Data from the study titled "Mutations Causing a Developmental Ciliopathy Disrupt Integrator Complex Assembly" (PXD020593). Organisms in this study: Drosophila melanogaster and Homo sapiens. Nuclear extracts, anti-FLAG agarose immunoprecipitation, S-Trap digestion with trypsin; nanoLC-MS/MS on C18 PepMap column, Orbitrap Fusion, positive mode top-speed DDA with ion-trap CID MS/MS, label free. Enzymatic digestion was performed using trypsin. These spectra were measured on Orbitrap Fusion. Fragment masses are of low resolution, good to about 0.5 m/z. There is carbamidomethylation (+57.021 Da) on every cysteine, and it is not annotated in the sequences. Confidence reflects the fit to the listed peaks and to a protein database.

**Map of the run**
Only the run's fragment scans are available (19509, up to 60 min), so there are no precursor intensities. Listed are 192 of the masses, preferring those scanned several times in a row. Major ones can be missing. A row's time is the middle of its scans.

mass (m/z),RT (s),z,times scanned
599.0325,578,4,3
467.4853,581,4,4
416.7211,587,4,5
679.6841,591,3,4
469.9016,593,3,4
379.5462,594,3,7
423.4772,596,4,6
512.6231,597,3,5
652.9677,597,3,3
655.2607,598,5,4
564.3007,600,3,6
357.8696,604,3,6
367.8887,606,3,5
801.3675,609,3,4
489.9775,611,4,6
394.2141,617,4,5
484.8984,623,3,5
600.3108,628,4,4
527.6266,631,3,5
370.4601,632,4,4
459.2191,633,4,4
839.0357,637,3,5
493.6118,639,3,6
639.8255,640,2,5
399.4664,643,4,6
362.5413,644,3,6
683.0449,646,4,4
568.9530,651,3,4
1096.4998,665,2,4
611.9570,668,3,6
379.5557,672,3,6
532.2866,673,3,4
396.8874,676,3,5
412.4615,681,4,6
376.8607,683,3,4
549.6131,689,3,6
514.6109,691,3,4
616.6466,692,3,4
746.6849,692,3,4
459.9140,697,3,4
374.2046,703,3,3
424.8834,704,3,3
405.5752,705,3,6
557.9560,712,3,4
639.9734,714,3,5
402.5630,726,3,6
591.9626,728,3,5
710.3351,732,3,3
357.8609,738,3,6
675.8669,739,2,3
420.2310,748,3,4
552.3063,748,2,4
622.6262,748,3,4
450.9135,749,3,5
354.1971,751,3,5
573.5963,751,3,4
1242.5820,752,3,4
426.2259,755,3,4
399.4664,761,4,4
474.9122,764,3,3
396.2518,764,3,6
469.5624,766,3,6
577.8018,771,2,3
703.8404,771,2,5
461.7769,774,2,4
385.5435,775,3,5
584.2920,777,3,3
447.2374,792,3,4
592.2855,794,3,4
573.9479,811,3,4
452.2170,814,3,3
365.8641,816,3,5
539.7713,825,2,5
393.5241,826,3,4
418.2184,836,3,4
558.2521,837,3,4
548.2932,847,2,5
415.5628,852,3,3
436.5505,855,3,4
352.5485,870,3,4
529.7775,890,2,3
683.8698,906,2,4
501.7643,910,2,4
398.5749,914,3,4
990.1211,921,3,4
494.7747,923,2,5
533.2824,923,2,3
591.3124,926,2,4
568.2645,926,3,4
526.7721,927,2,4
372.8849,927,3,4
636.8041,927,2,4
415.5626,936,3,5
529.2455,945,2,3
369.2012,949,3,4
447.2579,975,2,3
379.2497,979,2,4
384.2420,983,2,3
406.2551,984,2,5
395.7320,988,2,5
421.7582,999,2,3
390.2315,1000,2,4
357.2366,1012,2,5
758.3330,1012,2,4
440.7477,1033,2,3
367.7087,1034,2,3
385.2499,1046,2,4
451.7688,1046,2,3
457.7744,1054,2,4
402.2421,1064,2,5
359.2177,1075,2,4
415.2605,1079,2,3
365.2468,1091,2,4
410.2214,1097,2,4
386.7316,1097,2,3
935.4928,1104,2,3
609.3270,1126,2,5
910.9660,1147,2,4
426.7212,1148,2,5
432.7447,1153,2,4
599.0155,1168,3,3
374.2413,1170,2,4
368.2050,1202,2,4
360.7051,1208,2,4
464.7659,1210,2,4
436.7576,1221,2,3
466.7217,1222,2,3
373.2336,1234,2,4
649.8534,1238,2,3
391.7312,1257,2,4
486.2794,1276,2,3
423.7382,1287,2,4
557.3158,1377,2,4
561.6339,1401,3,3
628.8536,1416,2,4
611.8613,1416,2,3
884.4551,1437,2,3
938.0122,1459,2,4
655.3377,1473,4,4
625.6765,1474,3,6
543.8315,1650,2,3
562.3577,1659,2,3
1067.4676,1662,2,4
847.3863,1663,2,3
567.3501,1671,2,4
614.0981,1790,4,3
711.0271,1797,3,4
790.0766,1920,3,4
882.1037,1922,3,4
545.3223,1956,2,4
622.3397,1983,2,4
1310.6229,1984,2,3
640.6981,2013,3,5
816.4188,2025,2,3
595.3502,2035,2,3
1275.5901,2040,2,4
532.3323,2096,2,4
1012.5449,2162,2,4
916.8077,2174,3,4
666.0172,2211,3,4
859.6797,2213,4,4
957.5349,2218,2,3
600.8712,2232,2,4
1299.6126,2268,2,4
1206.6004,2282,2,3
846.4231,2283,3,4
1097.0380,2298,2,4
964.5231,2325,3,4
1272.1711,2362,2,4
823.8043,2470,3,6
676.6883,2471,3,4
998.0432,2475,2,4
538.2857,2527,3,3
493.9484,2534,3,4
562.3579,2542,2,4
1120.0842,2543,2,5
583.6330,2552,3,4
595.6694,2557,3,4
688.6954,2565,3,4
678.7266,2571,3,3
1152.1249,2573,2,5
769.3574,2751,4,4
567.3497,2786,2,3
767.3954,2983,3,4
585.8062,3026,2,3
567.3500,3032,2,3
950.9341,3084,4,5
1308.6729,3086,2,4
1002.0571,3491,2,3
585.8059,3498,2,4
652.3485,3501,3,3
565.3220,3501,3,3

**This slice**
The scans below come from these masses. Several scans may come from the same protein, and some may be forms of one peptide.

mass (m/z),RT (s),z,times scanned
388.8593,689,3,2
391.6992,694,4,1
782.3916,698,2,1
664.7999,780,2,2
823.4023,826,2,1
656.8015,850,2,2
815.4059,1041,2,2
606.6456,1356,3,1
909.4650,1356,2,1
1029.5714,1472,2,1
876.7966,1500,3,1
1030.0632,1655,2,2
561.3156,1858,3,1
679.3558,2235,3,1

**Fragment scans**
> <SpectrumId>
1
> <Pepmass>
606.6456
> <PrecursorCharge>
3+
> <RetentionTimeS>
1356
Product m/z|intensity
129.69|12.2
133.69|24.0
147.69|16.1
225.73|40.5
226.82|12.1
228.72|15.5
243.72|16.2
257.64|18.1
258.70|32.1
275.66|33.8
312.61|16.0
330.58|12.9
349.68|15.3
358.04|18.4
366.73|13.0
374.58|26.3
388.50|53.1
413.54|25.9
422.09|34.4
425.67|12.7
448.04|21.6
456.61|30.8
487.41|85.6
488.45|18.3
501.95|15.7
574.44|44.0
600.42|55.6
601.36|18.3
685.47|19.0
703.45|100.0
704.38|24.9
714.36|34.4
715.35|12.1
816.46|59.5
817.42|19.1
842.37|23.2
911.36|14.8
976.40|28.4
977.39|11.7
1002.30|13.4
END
Sequence: SHYVLNQCIESLVQK
How sure: firm
Alternatives: -
Source protein: Integrator complex subunit 6 (IntS6, Q9W485, Drosophila melanogaster)
Peak assignments: y4 (487.41) | y5 (574.44) | y6 (703.45) | y7 (816.46) | y8 (976.40) | b5 (600.42) | b6 (714.36) | b6++ (358.04) | b7 (842.37) | b7++ (422.09) | b8++ (501.95) | y6-H2O (685.47) | y4 isotope (488.45) | b5 isotope (601.36) | y6 isotope (704.38) | b6 isotope (715.35) | y7 isotope (817.42) | y8 isotope (977.39)

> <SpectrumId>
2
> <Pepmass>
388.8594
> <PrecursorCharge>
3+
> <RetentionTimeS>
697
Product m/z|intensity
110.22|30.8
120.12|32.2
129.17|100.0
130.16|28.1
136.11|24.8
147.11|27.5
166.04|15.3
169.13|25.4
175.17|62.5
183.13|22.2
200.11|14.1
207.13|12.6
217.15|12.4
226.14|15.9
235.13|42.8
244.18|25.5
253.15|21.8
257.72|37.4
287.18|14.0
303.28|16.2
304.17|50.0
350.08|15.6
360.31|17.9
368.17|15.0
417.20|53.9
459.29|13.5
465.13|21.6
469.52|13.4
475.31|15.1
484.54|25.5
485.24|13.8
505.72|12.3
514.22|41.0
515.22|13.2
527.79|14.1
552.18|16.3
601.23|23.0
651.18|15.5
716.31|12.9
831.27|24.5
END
Sequence: VPHDDSPIER
How sure: firm
Alternatives: -
Source protein: Integrator complex subunit 6 (IntS6, Q9W485, Drosophila melanogaster)
Peak assignments: y1 (175.17) | y2 (304.17) | y3 (417.20) | y4 (514.22) | y4++ (257.72) | y5 (601.23) | y6 (716.31) | y7 (831.27) | y8++ (484.54) | b6 (651.18) | y2-NH3 (287.18) | a2 (169.13) | imm(H) (110.22) | y4 isotope (515.22)

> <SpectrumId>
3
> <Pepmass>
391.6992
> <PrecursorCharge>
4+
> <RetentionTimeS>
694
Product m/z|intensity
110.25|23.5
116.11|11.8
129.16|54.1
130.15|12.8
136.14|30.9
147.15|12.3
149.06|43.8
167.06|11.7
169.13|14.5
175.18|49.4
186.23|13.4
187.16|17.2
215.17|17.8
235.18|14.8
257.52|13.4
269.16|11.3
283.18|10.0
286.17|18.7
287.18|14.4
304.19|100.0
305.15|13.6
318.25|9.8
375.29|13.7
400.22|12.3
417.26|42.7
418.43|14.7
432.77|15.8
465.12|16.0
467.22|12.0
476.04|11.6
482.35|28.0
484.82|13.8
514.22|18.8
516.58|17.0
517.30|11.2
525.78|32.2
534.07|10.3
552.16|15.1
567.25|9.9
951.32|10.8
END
Against scan 2, the neutral mass is about 399.21 Da heavier. The peaks in common include that scan's y1, y2, y3, y4 and y8++.
Sequence: VDGKVPHDDSPIER
How sure: firm
Alternatives: -
Source protein: Integrator complex subunit 6 (IntS6, Q9W485, Drosophila melanogaster)
Peak assignments: y1 (175.18) | y2 (304.19) | y3 (417.26) | y4 (514.22) | y8++ (484.82) | b2 (215.17) | b4 (400.22) | b10++ (525.78) | y2-H2O (286.17) | a2 (187.16) | b9++ or b5-NH3 (482.35) | y3 isotope (418.43)

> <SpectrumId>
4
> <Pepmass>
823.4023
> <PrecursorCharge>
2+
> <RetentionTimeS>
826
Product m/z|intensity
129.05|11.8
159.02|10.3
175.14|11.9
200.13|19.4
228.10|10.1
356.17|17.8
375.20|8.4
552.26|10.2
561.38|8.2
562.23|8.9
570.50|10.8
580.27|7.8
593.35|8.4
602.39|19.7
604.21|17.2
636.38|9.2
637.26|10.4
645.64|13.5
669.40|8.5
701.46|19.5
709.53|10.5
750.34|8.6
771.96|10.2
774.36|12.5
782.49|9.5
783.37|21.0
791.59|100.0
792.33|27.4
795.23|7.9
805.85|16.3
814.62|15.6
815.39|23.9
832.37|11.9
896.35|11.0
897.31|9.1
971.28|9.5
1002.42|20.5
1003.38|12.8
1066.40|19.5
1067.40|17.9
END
Sequence: NLQSHGLTSM[+15.9949]GESLR
How sure: firm
Alternatives: -
Source protein: Integrator complex subunit 6 (IntS6, Q9W485, Drosophila melanogaster)
Peak assignments: y1 (175.14) | y3 (375.20) | y5 (561.38) | y7 (795.23) | y8 (896.35) | y10 (1066.40) | y11++ (602.39) | b2 (228.10) | b3 (356.17) | b5 (580.27) | b6 (637.26) | b7 (750.34) | b12++ (636.38) | b5-H2O (562.23) | a2 (200.13) | a5 (552.26) | p-H2O++ (814.62)

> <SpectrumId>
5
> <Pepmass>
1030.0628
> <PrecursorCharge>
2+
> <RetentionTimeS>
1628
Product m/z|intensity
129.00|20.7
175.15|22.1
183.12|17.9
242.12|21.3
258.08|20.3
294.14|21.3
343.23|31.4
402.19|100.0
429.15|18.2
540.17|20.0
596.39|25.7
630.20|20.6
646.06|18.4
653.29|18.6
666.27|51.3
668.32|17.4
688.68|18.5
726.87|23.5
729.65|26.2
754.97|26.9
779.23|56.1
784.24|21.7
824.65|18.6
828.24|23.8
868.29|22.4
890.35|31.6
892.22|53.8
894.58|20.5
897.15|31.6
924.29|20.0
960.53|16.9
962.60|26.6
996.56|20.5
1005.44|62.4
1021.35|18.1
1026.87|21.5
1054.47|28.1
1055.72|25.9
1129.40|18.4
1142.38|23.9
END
Sequence: N[+0.9840]GVHQEIILPLSNQIPGTK
How sure: fair
Alternatives: -
Source protein: Integrator complex subunit 6 (IntS6, Q9W485, Drosophila melanogaster), if the peptide is right
Peak assignments: y4 (402.19) | y10 (1054.47) | y16++ (894.58) | b6 (666.27) | b7 (779.23) | b8 (892.22) | b9 (1005.44) | y1-H2O (129.00)

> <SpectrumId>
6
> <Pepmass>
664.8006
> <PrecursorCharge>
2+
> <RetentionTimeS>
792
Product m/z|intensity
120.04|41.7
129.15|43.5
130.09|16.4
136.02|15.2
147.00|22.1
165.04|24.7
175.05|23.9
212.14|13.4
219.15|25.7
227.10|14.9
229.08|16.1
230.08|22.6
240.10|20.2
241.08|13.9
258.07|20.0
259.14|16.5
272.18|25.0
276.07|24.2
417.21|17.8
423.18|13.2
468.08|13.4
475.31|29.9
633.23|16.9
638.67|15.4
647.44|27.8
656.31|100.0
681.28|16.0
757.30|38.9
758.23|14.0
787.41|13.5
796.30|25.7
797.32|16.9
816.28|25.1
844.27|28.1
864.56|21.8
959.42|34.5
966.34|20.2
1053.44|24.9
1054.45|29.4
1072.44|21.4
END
Sequence: M[+15.9949]QSGIDTYGQGR
How sure: firm
Alternatives: -
Source protein: Integrator complex subunit 6 (IntS6, Q9W485, Drosophila melanogaster)
Peak assignments: y1 (175.05) | y4 (417.21) | y6 (681.28) | y7 (796.30) | y9 (966.34) | y10 (1053.44) | b2 (276.07) | b2-H2O (258.07) | a1 (120.04) | imm(Y) (136.02) | y7 isotope (797.32)

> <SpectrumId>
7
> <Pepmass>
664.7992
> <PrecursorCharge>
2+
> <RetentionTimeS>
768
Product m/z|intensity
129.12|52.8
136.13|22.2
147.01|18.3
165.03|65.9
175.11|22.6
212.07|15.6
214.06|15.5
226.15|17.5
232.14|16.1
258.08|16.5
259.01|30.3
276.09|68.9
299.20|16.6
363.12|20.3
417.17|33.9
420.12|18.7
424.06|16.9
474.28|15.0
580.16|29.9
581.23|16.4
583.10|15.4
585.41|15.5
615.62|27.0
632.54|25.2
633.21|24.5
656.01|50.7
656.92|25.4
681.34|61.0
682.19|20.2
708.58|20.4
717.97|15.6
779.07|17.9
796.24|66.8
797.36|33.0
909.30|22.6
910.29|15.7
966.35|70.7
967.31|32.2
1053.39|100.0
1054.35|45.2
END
Same precursor as scan 6 and at about the same time. Shared peaks include that scan's b2, y1, y4, y6, y7, y9 and y10.
Sequence: M[+15.9949]QSGIDTYGQGR
How sure: firm
Alternatives: -
Source protein: Integrator complex subunit 6 (IntS6, Q9W485, Drosophila melanogaster)
Peak assignments: y1 (175.11) | y2 (232.14) | y4 (417.17) | y5 (580.16) | y6 (681.34) | y7 (796.24) | y8 (909.30) | y9 (966.35) | y10 (1053.39) | b2 (276.09) | b3 (363.12) | b4 (420.12) | y2-H2O (214.06) | b2-H2O (258.08) | b2-NH3 (259.01) | p-H2O++ (656.01) | imm(Y) (136.13) | y6 isotope (682.19) | y7 isotope (797.36) | y8 isotope (910.29) | y9 isotope (967.31) | y10 isotope (1054.35)

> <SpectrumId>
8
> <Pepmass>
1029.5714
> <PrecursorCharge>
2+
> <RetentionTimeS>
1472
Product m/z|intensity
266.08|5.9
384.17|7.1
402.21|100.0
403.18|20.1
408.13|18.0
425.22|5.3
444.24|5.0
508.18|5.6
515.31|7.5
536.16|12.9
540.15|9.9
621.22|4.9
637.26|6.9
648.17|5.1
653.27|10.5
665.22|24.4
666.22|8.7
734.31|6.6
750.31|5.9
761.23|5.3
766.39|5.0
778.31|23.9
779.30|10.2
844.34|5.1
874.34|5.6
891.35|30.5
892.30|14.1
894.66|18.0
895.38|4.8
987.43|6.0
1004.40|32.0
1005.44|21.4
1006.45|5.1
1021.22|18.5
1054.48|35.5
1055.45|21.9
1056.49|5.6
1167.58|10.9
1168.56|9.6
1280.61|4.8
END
Sequence: NGVHQEIILPLSNQIPGTK
How sure: firm
Alternatives: -
Source protein: Integrator complex subunit 6 (IntS6, Q9W485, Drosophila melanogaster)
Peak assignments: y4 (402.21) | y5 (515.31) | y8 (844.34) | y10 (1054.48) | y11 (1167.58) | y12 (1280.61) | y16++ (894.66) | b4 (408.13) | b5 (536.16) | b6 (665.22) | b7 (778.31) | b8 (891.35) | b9 (1004.40) | y4-H2O (384.17) | b6-NH3 (648.17) | b7-NH3 (761.23) | b8-NH3 (874.34) | b9-NH3 (987.43) | a5 (508.18) | a6 (637.26) | a7 (750.31) | y4 isotope (403.18) | b6 isotope (666.22) | b7 isotope (779.30) | b8 isotope (892.30) | b9 isotope (1005.44) | y10 isotope (1055.45) | y11 isotope (1168.56)

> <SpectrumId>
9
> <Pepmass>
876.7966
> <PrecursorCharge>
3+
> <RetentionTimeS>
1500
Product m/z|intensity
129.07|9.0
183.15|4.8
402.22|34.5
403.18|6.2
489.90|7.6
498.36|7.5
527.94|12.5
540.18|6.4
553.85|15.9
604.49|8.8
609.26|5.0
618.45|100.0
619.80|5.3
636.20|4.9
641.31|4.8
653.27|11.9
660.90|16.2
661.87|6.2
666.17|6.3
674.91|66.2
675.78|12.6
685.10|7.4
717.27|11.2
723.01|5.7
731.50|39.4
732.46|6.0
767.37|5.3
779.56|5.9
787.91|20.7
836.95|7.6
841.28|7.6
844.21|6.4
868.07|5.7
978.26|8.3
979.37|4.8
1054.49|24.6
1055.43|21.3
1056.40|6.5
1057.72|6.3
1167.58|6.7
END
Relative to scan 8, the neutral mass is about 570.24 Da heavier. Shared peaks include that scan's y4, y8, y10 and y11. Shifted by that mass: that scan's b4 to 978.26 (b8 here).
Sequence: YSYRN[+0.9840]GVHQEIILPLSNQIPGTK
How sure: good
Alternatives: -
Source protein: Integrator complex subunit 6 (IntS6, Q9W485, Drosophila melanogaster)
Peak assignments: y4 (402.22) | y8 (844.21) | y10 (1054.49) | y10++ (527.94) | y11 (1167.58) | b5 (685.10) | b7 (841.28) | b8 (978.26) | b8++ (489.90) | b9++ (553.85) | b10++ (618.45) | b11++ (674.91) | b12++ (731.50) | b13++ (787.91) | b18++ (1057.72) | y1-H2O (129.07) | y4 isotope (403.18) | b8 isotope (979.37)

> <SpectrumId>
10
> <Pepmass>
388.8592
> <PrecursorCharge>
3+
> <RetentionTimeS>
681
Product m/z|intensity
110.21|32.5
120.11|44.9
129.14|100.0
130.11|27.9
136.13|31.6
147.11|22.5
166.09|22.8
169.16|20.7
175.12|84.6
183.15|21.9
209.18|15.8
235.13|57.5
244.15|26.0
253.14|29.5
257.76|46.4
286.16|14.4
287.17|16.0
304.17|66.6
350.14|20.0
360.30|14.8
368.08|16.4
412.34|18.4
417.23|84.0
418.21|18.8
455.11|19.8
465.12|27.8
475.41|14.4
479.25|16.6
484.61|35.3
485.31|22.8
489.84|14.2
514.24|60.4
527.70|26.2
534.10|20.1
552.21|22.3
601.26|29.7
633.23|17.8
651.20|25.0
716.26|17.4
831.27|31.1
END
Same precursor as scan 2 and at about the same time. Recurring here: that scan's y2, y3, y4, y4++, y5, y6, y7 and y8++.
Sequence: VPHDDSPIER
How sure: firm
Alternatives: -
Source protein: Integrator complex subunit 6 (IntS6, Q9W485, Drosophila melanogaster)
Peak assignments: y1 (175.12) | y2 (304.17) | y3 (417.23) | y3++ (209.18) | y4 (514.24) | y4++ (257.76) | y5 (601.26) | y6 (716.26) | y7 (831.27) | y8++ (484.61) | b6 (651.20) | y2-H2O (286.16) | y2-NH3 (287.17) | b6-H2O (633.23) | a2 (169.16) | imm(H) (110.21) | y3 isotope (418.21)

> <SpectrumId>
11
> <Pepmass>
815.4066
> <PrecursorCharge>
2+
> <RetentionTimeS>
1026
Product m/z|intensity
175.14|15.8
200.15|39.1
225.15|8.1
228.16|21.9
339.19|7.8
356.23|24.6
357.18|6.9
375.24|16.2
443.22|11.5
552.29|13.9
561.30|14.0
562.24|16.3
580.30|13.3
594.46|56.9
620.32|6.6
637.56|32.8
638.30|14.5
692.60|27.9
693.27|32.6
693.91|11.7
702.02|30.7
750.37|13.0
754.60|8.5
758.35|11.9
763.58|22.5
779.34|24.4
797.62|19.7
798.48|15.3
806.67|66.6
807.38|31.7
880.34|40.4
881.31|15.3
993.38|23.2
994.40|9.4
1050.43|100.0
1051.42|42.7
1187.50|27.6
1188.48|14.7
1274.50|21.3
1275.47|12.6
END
Relative to scan 4, this peptide measures about 15.99 Da lighter. Recurring here: that scan's b2, b3, b5, b7, y1, y3 and y5. Shifted by that mass, divided by the ion's charge: scan 4's y7 to 779.34, y8 to 880.34, y10 to 1050.43, y11++ to 594.46.
Sequence: NLQSHGLTSMGESLR
How sure: firm
Alternatives: -
Source protein: Integrator complex subunit 6 (IntS6, Q9W485, Drosophila melanogaster)
Peak assignments: y1 (175.14) | y3 (375.24) | y5 (561.30) | y7 (779.34) | y8 (880.34) | y9 (993.38) | y10 (1050.43) | y11 (1187.50) | y11++ (594.46) | y12 (1274.50) | y12++ (638.30) | y13++ (702.02) | y14++ (758.35) | b2 (228.16) | b3 (356.23) | b4 (443.22) | b5 (580.30) | b7 (750.37) | b3-NH3 (339.19) | b5-H2O (562.24) | b6-NH3 (620.32) | a2 (200.15) | a5 (552.29) | p-H2O++ (806.67) | p-NH3++ (807.38) | y8 isotope (881.31) | y9 isotope (994.40) | y10 isotope (1051.42) | y11 isotope (1188.48) | y12 isotope (1275.47)

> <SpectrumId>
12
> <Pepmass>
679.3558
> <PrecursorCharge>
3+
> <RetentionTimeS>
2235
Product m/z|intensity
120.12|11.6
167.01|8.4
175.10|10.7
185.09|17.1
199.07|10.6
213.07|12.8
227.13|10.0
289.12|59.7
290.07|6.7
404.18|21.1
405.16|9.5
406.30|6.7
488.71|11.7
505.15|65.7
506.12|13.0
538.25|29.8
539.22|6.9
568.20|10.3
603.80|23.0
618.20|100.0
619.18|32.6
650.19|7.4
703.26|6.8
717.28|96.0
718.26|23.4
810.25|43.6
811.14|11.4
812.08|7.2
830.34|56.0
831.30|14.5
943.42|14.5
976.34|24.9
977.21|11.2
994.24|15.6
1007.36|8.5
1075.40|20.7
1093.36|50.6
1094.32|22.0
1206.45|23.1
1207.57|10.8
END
Sequence: CPFYLEPSVIIVITDGGR
How sure: firm
Alternatives: -
Source protein: Integrator complex subunit 6 (IntS6, Q9W485, Drosophila melanogaster)
Peak assignments: y1 (175.10) | y3 (289.12) | y4 (404.18) | y5 (505.15) | y6 (618.20) | y7 (717.28) | y8 (830.34) | y9 (943.42) | b4 (568.20) | b6 (810.25) | b8 (994.24) | b9 (1093.36) | b10 (1206.45) | b10++ (603.80) | b8-H2O (976.34) | b9-H2O (1075.40) | b9-H2O++ (538.25) | imm(F) (120.12) | y5 isotope (506.12) | y6 isotope (619.18) | y7 isotope (718.26) | b6 isotope (811.14) | y8 isotope (831.30) | b8-H2O isotope (977.21) | b9 isotope (1094.32) | b10 isotope (1207.57)

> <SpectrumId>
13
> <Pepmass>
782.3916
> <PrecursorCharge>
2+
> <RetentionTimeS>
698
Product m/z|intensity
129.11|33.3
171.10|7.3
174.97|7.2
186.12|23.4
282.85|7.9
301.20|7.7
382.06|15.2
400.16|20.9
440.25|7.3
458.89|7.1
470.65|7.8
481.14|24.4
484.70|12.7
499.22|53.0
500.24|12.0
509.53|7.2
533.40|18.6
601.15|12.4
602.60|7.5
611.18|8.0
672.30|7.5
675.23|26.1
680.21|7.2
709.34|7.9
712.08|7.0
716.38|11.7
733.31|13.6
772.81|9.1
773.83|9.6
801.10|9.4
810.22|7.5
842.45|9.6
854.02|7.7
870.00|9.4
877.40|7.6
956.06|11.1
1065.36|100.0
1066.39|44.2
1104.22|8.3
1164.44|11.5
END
The same neutral mass as scan 3, in a different charge state and at about the same time. Shared peaks include that scan's b4, y1 and y8++.
Sequence: VDGKVPHDDSPIER
How sure: firm
Alternatives: -
Source protein: Integrator complex subunit 6 (IntS6, Q9W485, Drosophila melanogaster)
Peak assignments: y1 (174.97) | y5 (601.15) | y6 (716.38) | y8++ (484.70) | y9 (1065.36) | y9++ (533.40) | y10 (1164.44) | y12++ (675.23) | b4 (400.16) | b5 (499.22) | b7 (733.31) | b4-H2O (382.06) | b5-H2O (481.14) | b5 isotope (500.24) | y9 isotope (1066.39)

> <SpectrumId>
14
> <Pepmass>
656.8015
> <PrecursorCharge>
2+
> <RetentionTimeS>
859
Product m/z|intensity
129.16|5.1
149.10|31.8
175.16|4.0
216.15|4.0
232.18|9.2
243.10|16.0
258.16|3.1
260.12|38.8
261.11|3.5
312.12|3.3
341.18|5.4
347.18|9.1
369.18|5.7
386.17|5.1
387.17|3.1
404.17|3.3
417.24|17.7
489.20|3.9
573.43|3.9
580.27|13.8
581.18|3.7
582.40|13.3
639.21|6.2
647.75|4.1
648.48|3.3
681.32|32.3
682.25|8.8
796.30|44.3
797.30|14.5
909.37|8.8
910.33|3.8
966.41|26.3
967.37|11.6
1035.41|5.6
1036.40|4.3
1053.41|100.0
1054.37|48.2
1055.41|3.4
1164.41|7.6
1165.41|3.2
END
Relative to scan 7, this peptide measures about 16.00 Da lighter. Shared peaks include scan 7's y2, y4, y5, y6, y7, y8, y9 and y10. Moved by the same mass: that scan's b2 to 260.12, b3 to 347.18, b4 to 404.17.
Sequence: MQSGIDTYGQGR
How sure: firm
Alternatives: -
Source protein: Integrator complex subunit 6 (IntS6, Q9W485, Drosophila melanogaster)
Peak assignments: y1 (175.16) | y2 (232.18) | y4 (417.24) | y5 (580.27) | y6 (681.32) | y6++ (341.18) | y7 (796.30) | y8 (909.37) | y9 (966.41) | y10 (1053.41) | b2 (260.12) | b3 (347.18) | b4 (404.17) | y10-H2O (1035.41) | y11-H2O++ (582.40) | b2-NH3 (243.10) | b4-H2O (386.17) | a5 (489.20) | p-H2O++ (647.75) | y5 isotope (581.18) | y6 isotope (682.25) | y7 isotope (797.30) | y8 isotope (910.33) | y9 isotope (967.37) | y10 isotope (1054.37)

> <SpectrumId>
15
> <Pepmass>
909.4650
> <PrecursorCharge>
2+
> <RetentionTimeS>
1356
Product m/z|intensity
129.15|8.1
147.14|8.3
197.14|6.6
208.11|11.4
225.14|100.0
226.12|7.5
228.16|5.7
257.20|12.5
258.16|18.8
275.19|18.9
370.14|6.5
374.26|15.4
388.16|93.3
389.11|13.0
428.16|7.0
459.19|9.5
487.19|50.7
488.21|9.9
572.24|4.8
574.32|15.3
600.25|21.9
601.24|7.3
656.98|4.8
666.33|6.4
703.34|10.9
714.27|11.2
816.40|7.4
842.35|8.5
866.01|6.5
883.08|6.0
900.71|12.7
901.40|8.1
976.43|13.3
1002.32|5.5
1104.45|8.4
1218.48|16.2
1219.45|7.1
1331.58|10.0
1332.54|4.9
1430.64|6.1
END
Same neutral mass as scan 1, in a different charge state and at about the same time. Recurring here: that scan's b5, b6, b7, y5, y6, y7 and y8.
Sequence: SHYVLNQCIESLVQK
How sure: firm
Alternatives: -
Source protein: Integrator complex subunit 6 (IntS6, Q9W485, Drosophila melanogaster)
Peak assignments: y1 (147.14) | y2 (275.19) | y3 (374.26) | y5 (574.32) | y6 (703.34) | y7 (816.40) | y8 (976.43) | y9 (1104.45) | y10 (1218.48) | y12 (1430.64) | y14++ (866.01) | b2 (225.14) | b3 (388.16) | b5 (600.25) | b6 (714.27) | b7 (842.35) | b8 (1002.32) | y1-H2O (129.15) | y2-H2O (257.20) | y2-NH3 (258.16) | b3-H2O (370.14) | a2 (197.14) | a4 (459.19) | a5 (572.24) | b4 or y4 (487.19) | b11 or y11 (1331.58) | p-H2O++ (900.71) | p-NH3++ (901.40) | b3 isotope (389.11) | b5 isotope (601.24) | y10 isotope (1219.45)

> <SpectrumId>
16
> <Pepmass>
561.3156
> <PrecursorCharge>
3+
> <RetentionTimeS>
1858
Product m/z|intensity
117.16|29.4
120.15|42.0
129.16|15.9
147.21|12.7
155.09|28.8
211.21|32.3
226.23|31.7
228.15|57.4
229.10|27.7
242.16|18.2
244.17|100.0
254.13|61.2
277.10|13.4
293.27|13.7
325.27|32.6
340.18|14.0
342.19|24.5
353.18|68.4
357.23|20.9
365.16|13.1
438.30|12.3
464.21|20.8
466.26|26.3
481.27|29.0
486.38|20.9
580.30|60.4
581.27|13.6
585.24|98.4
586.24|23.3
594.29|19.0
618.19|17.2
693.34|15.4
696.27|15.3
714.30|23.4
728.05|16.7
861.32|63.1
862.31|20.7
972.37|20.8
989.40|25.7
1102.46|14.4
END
Sequence: VQPGVVLQFEPMLPK
How sure: firm
Alternatives: -
Source protein: Integrator complex subunit 6 (IntS6, Q9W485, Drosophila melanogaster)
Peak assignments: y1 (147.21) | y2 (244.17) | y3 (357.23) | y5 (585.24) | y5++ (293.27) | y6 (714.30) | y7 (861.32) | y8 (989.40) | y9 (1102.46) | y13++ (728.05) | b2 (228.15) | b3 (325.27) | b5 (481.27) | b6 (580.30) | b7 (693.34) | y1-H2O (129.16) | y2-H2O (226.23) | y3-NH3 (340.18) | y6-H2O (696.27) | y8-H2O++ (486.38) | b4-NH3 (365.16) | b5-NH3 (464.21) | imm(F) (120.15) | b6 isotope (581.27) | y5 isotope (586.24) | y7 isotope (862.31)

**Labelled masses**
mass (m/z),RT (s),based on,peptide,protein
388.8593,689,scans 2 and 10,VPHDDSPIER,IntS6
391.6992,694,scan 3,VDGKVPHDDSPIER,IntS6
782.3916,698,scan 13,VDGKVPHDDSPIER,IntS6
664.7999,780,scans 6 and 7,M[+15.9949]QSGIDTYGQGR,IntS6
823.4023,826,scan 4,NLQSHGLTSM[+15.9949]GESLR,IntS6
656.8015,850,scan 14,MQSGIDTYGQGR,IntS6
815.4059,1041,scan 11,NLQSHGLTSMGESLR,IntS6
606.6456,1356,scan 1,SHYVLNQCIESLVQK,IntS6
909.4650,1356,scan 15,SHYVLNQCIESLVQK,IntS6
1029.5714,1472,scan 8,NGVHQEIILPLSNQIPGTK,IntS6
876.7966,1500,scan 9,YSYRN[+0.9840]GVHQEIILPLSNQIPGTK,IntS6
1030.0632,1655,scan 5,N[+0.9840]GVHQEIILPLSNQIPGTK (uncertain),"IntS6, if the peptide is right"
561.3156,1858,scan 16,VQPGVVLQFEPMLPK,IntS6
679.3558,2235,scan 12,CPFYLEPSVIIVITDGGR,IntS6

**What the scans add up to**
- Scans 1, 2, 3, 4, 6, 7, 8, 9, 10, 11, 12, 13, 14, 15 and 16: 9 peptides of Integrator complex subunit 6 (IntS6, Q9W485, Drosophila melanogaster). These scans cover residues 82-96, 107-159, 187-200 and 214-243 of its 1284 residues. Scan 5 may belong here too.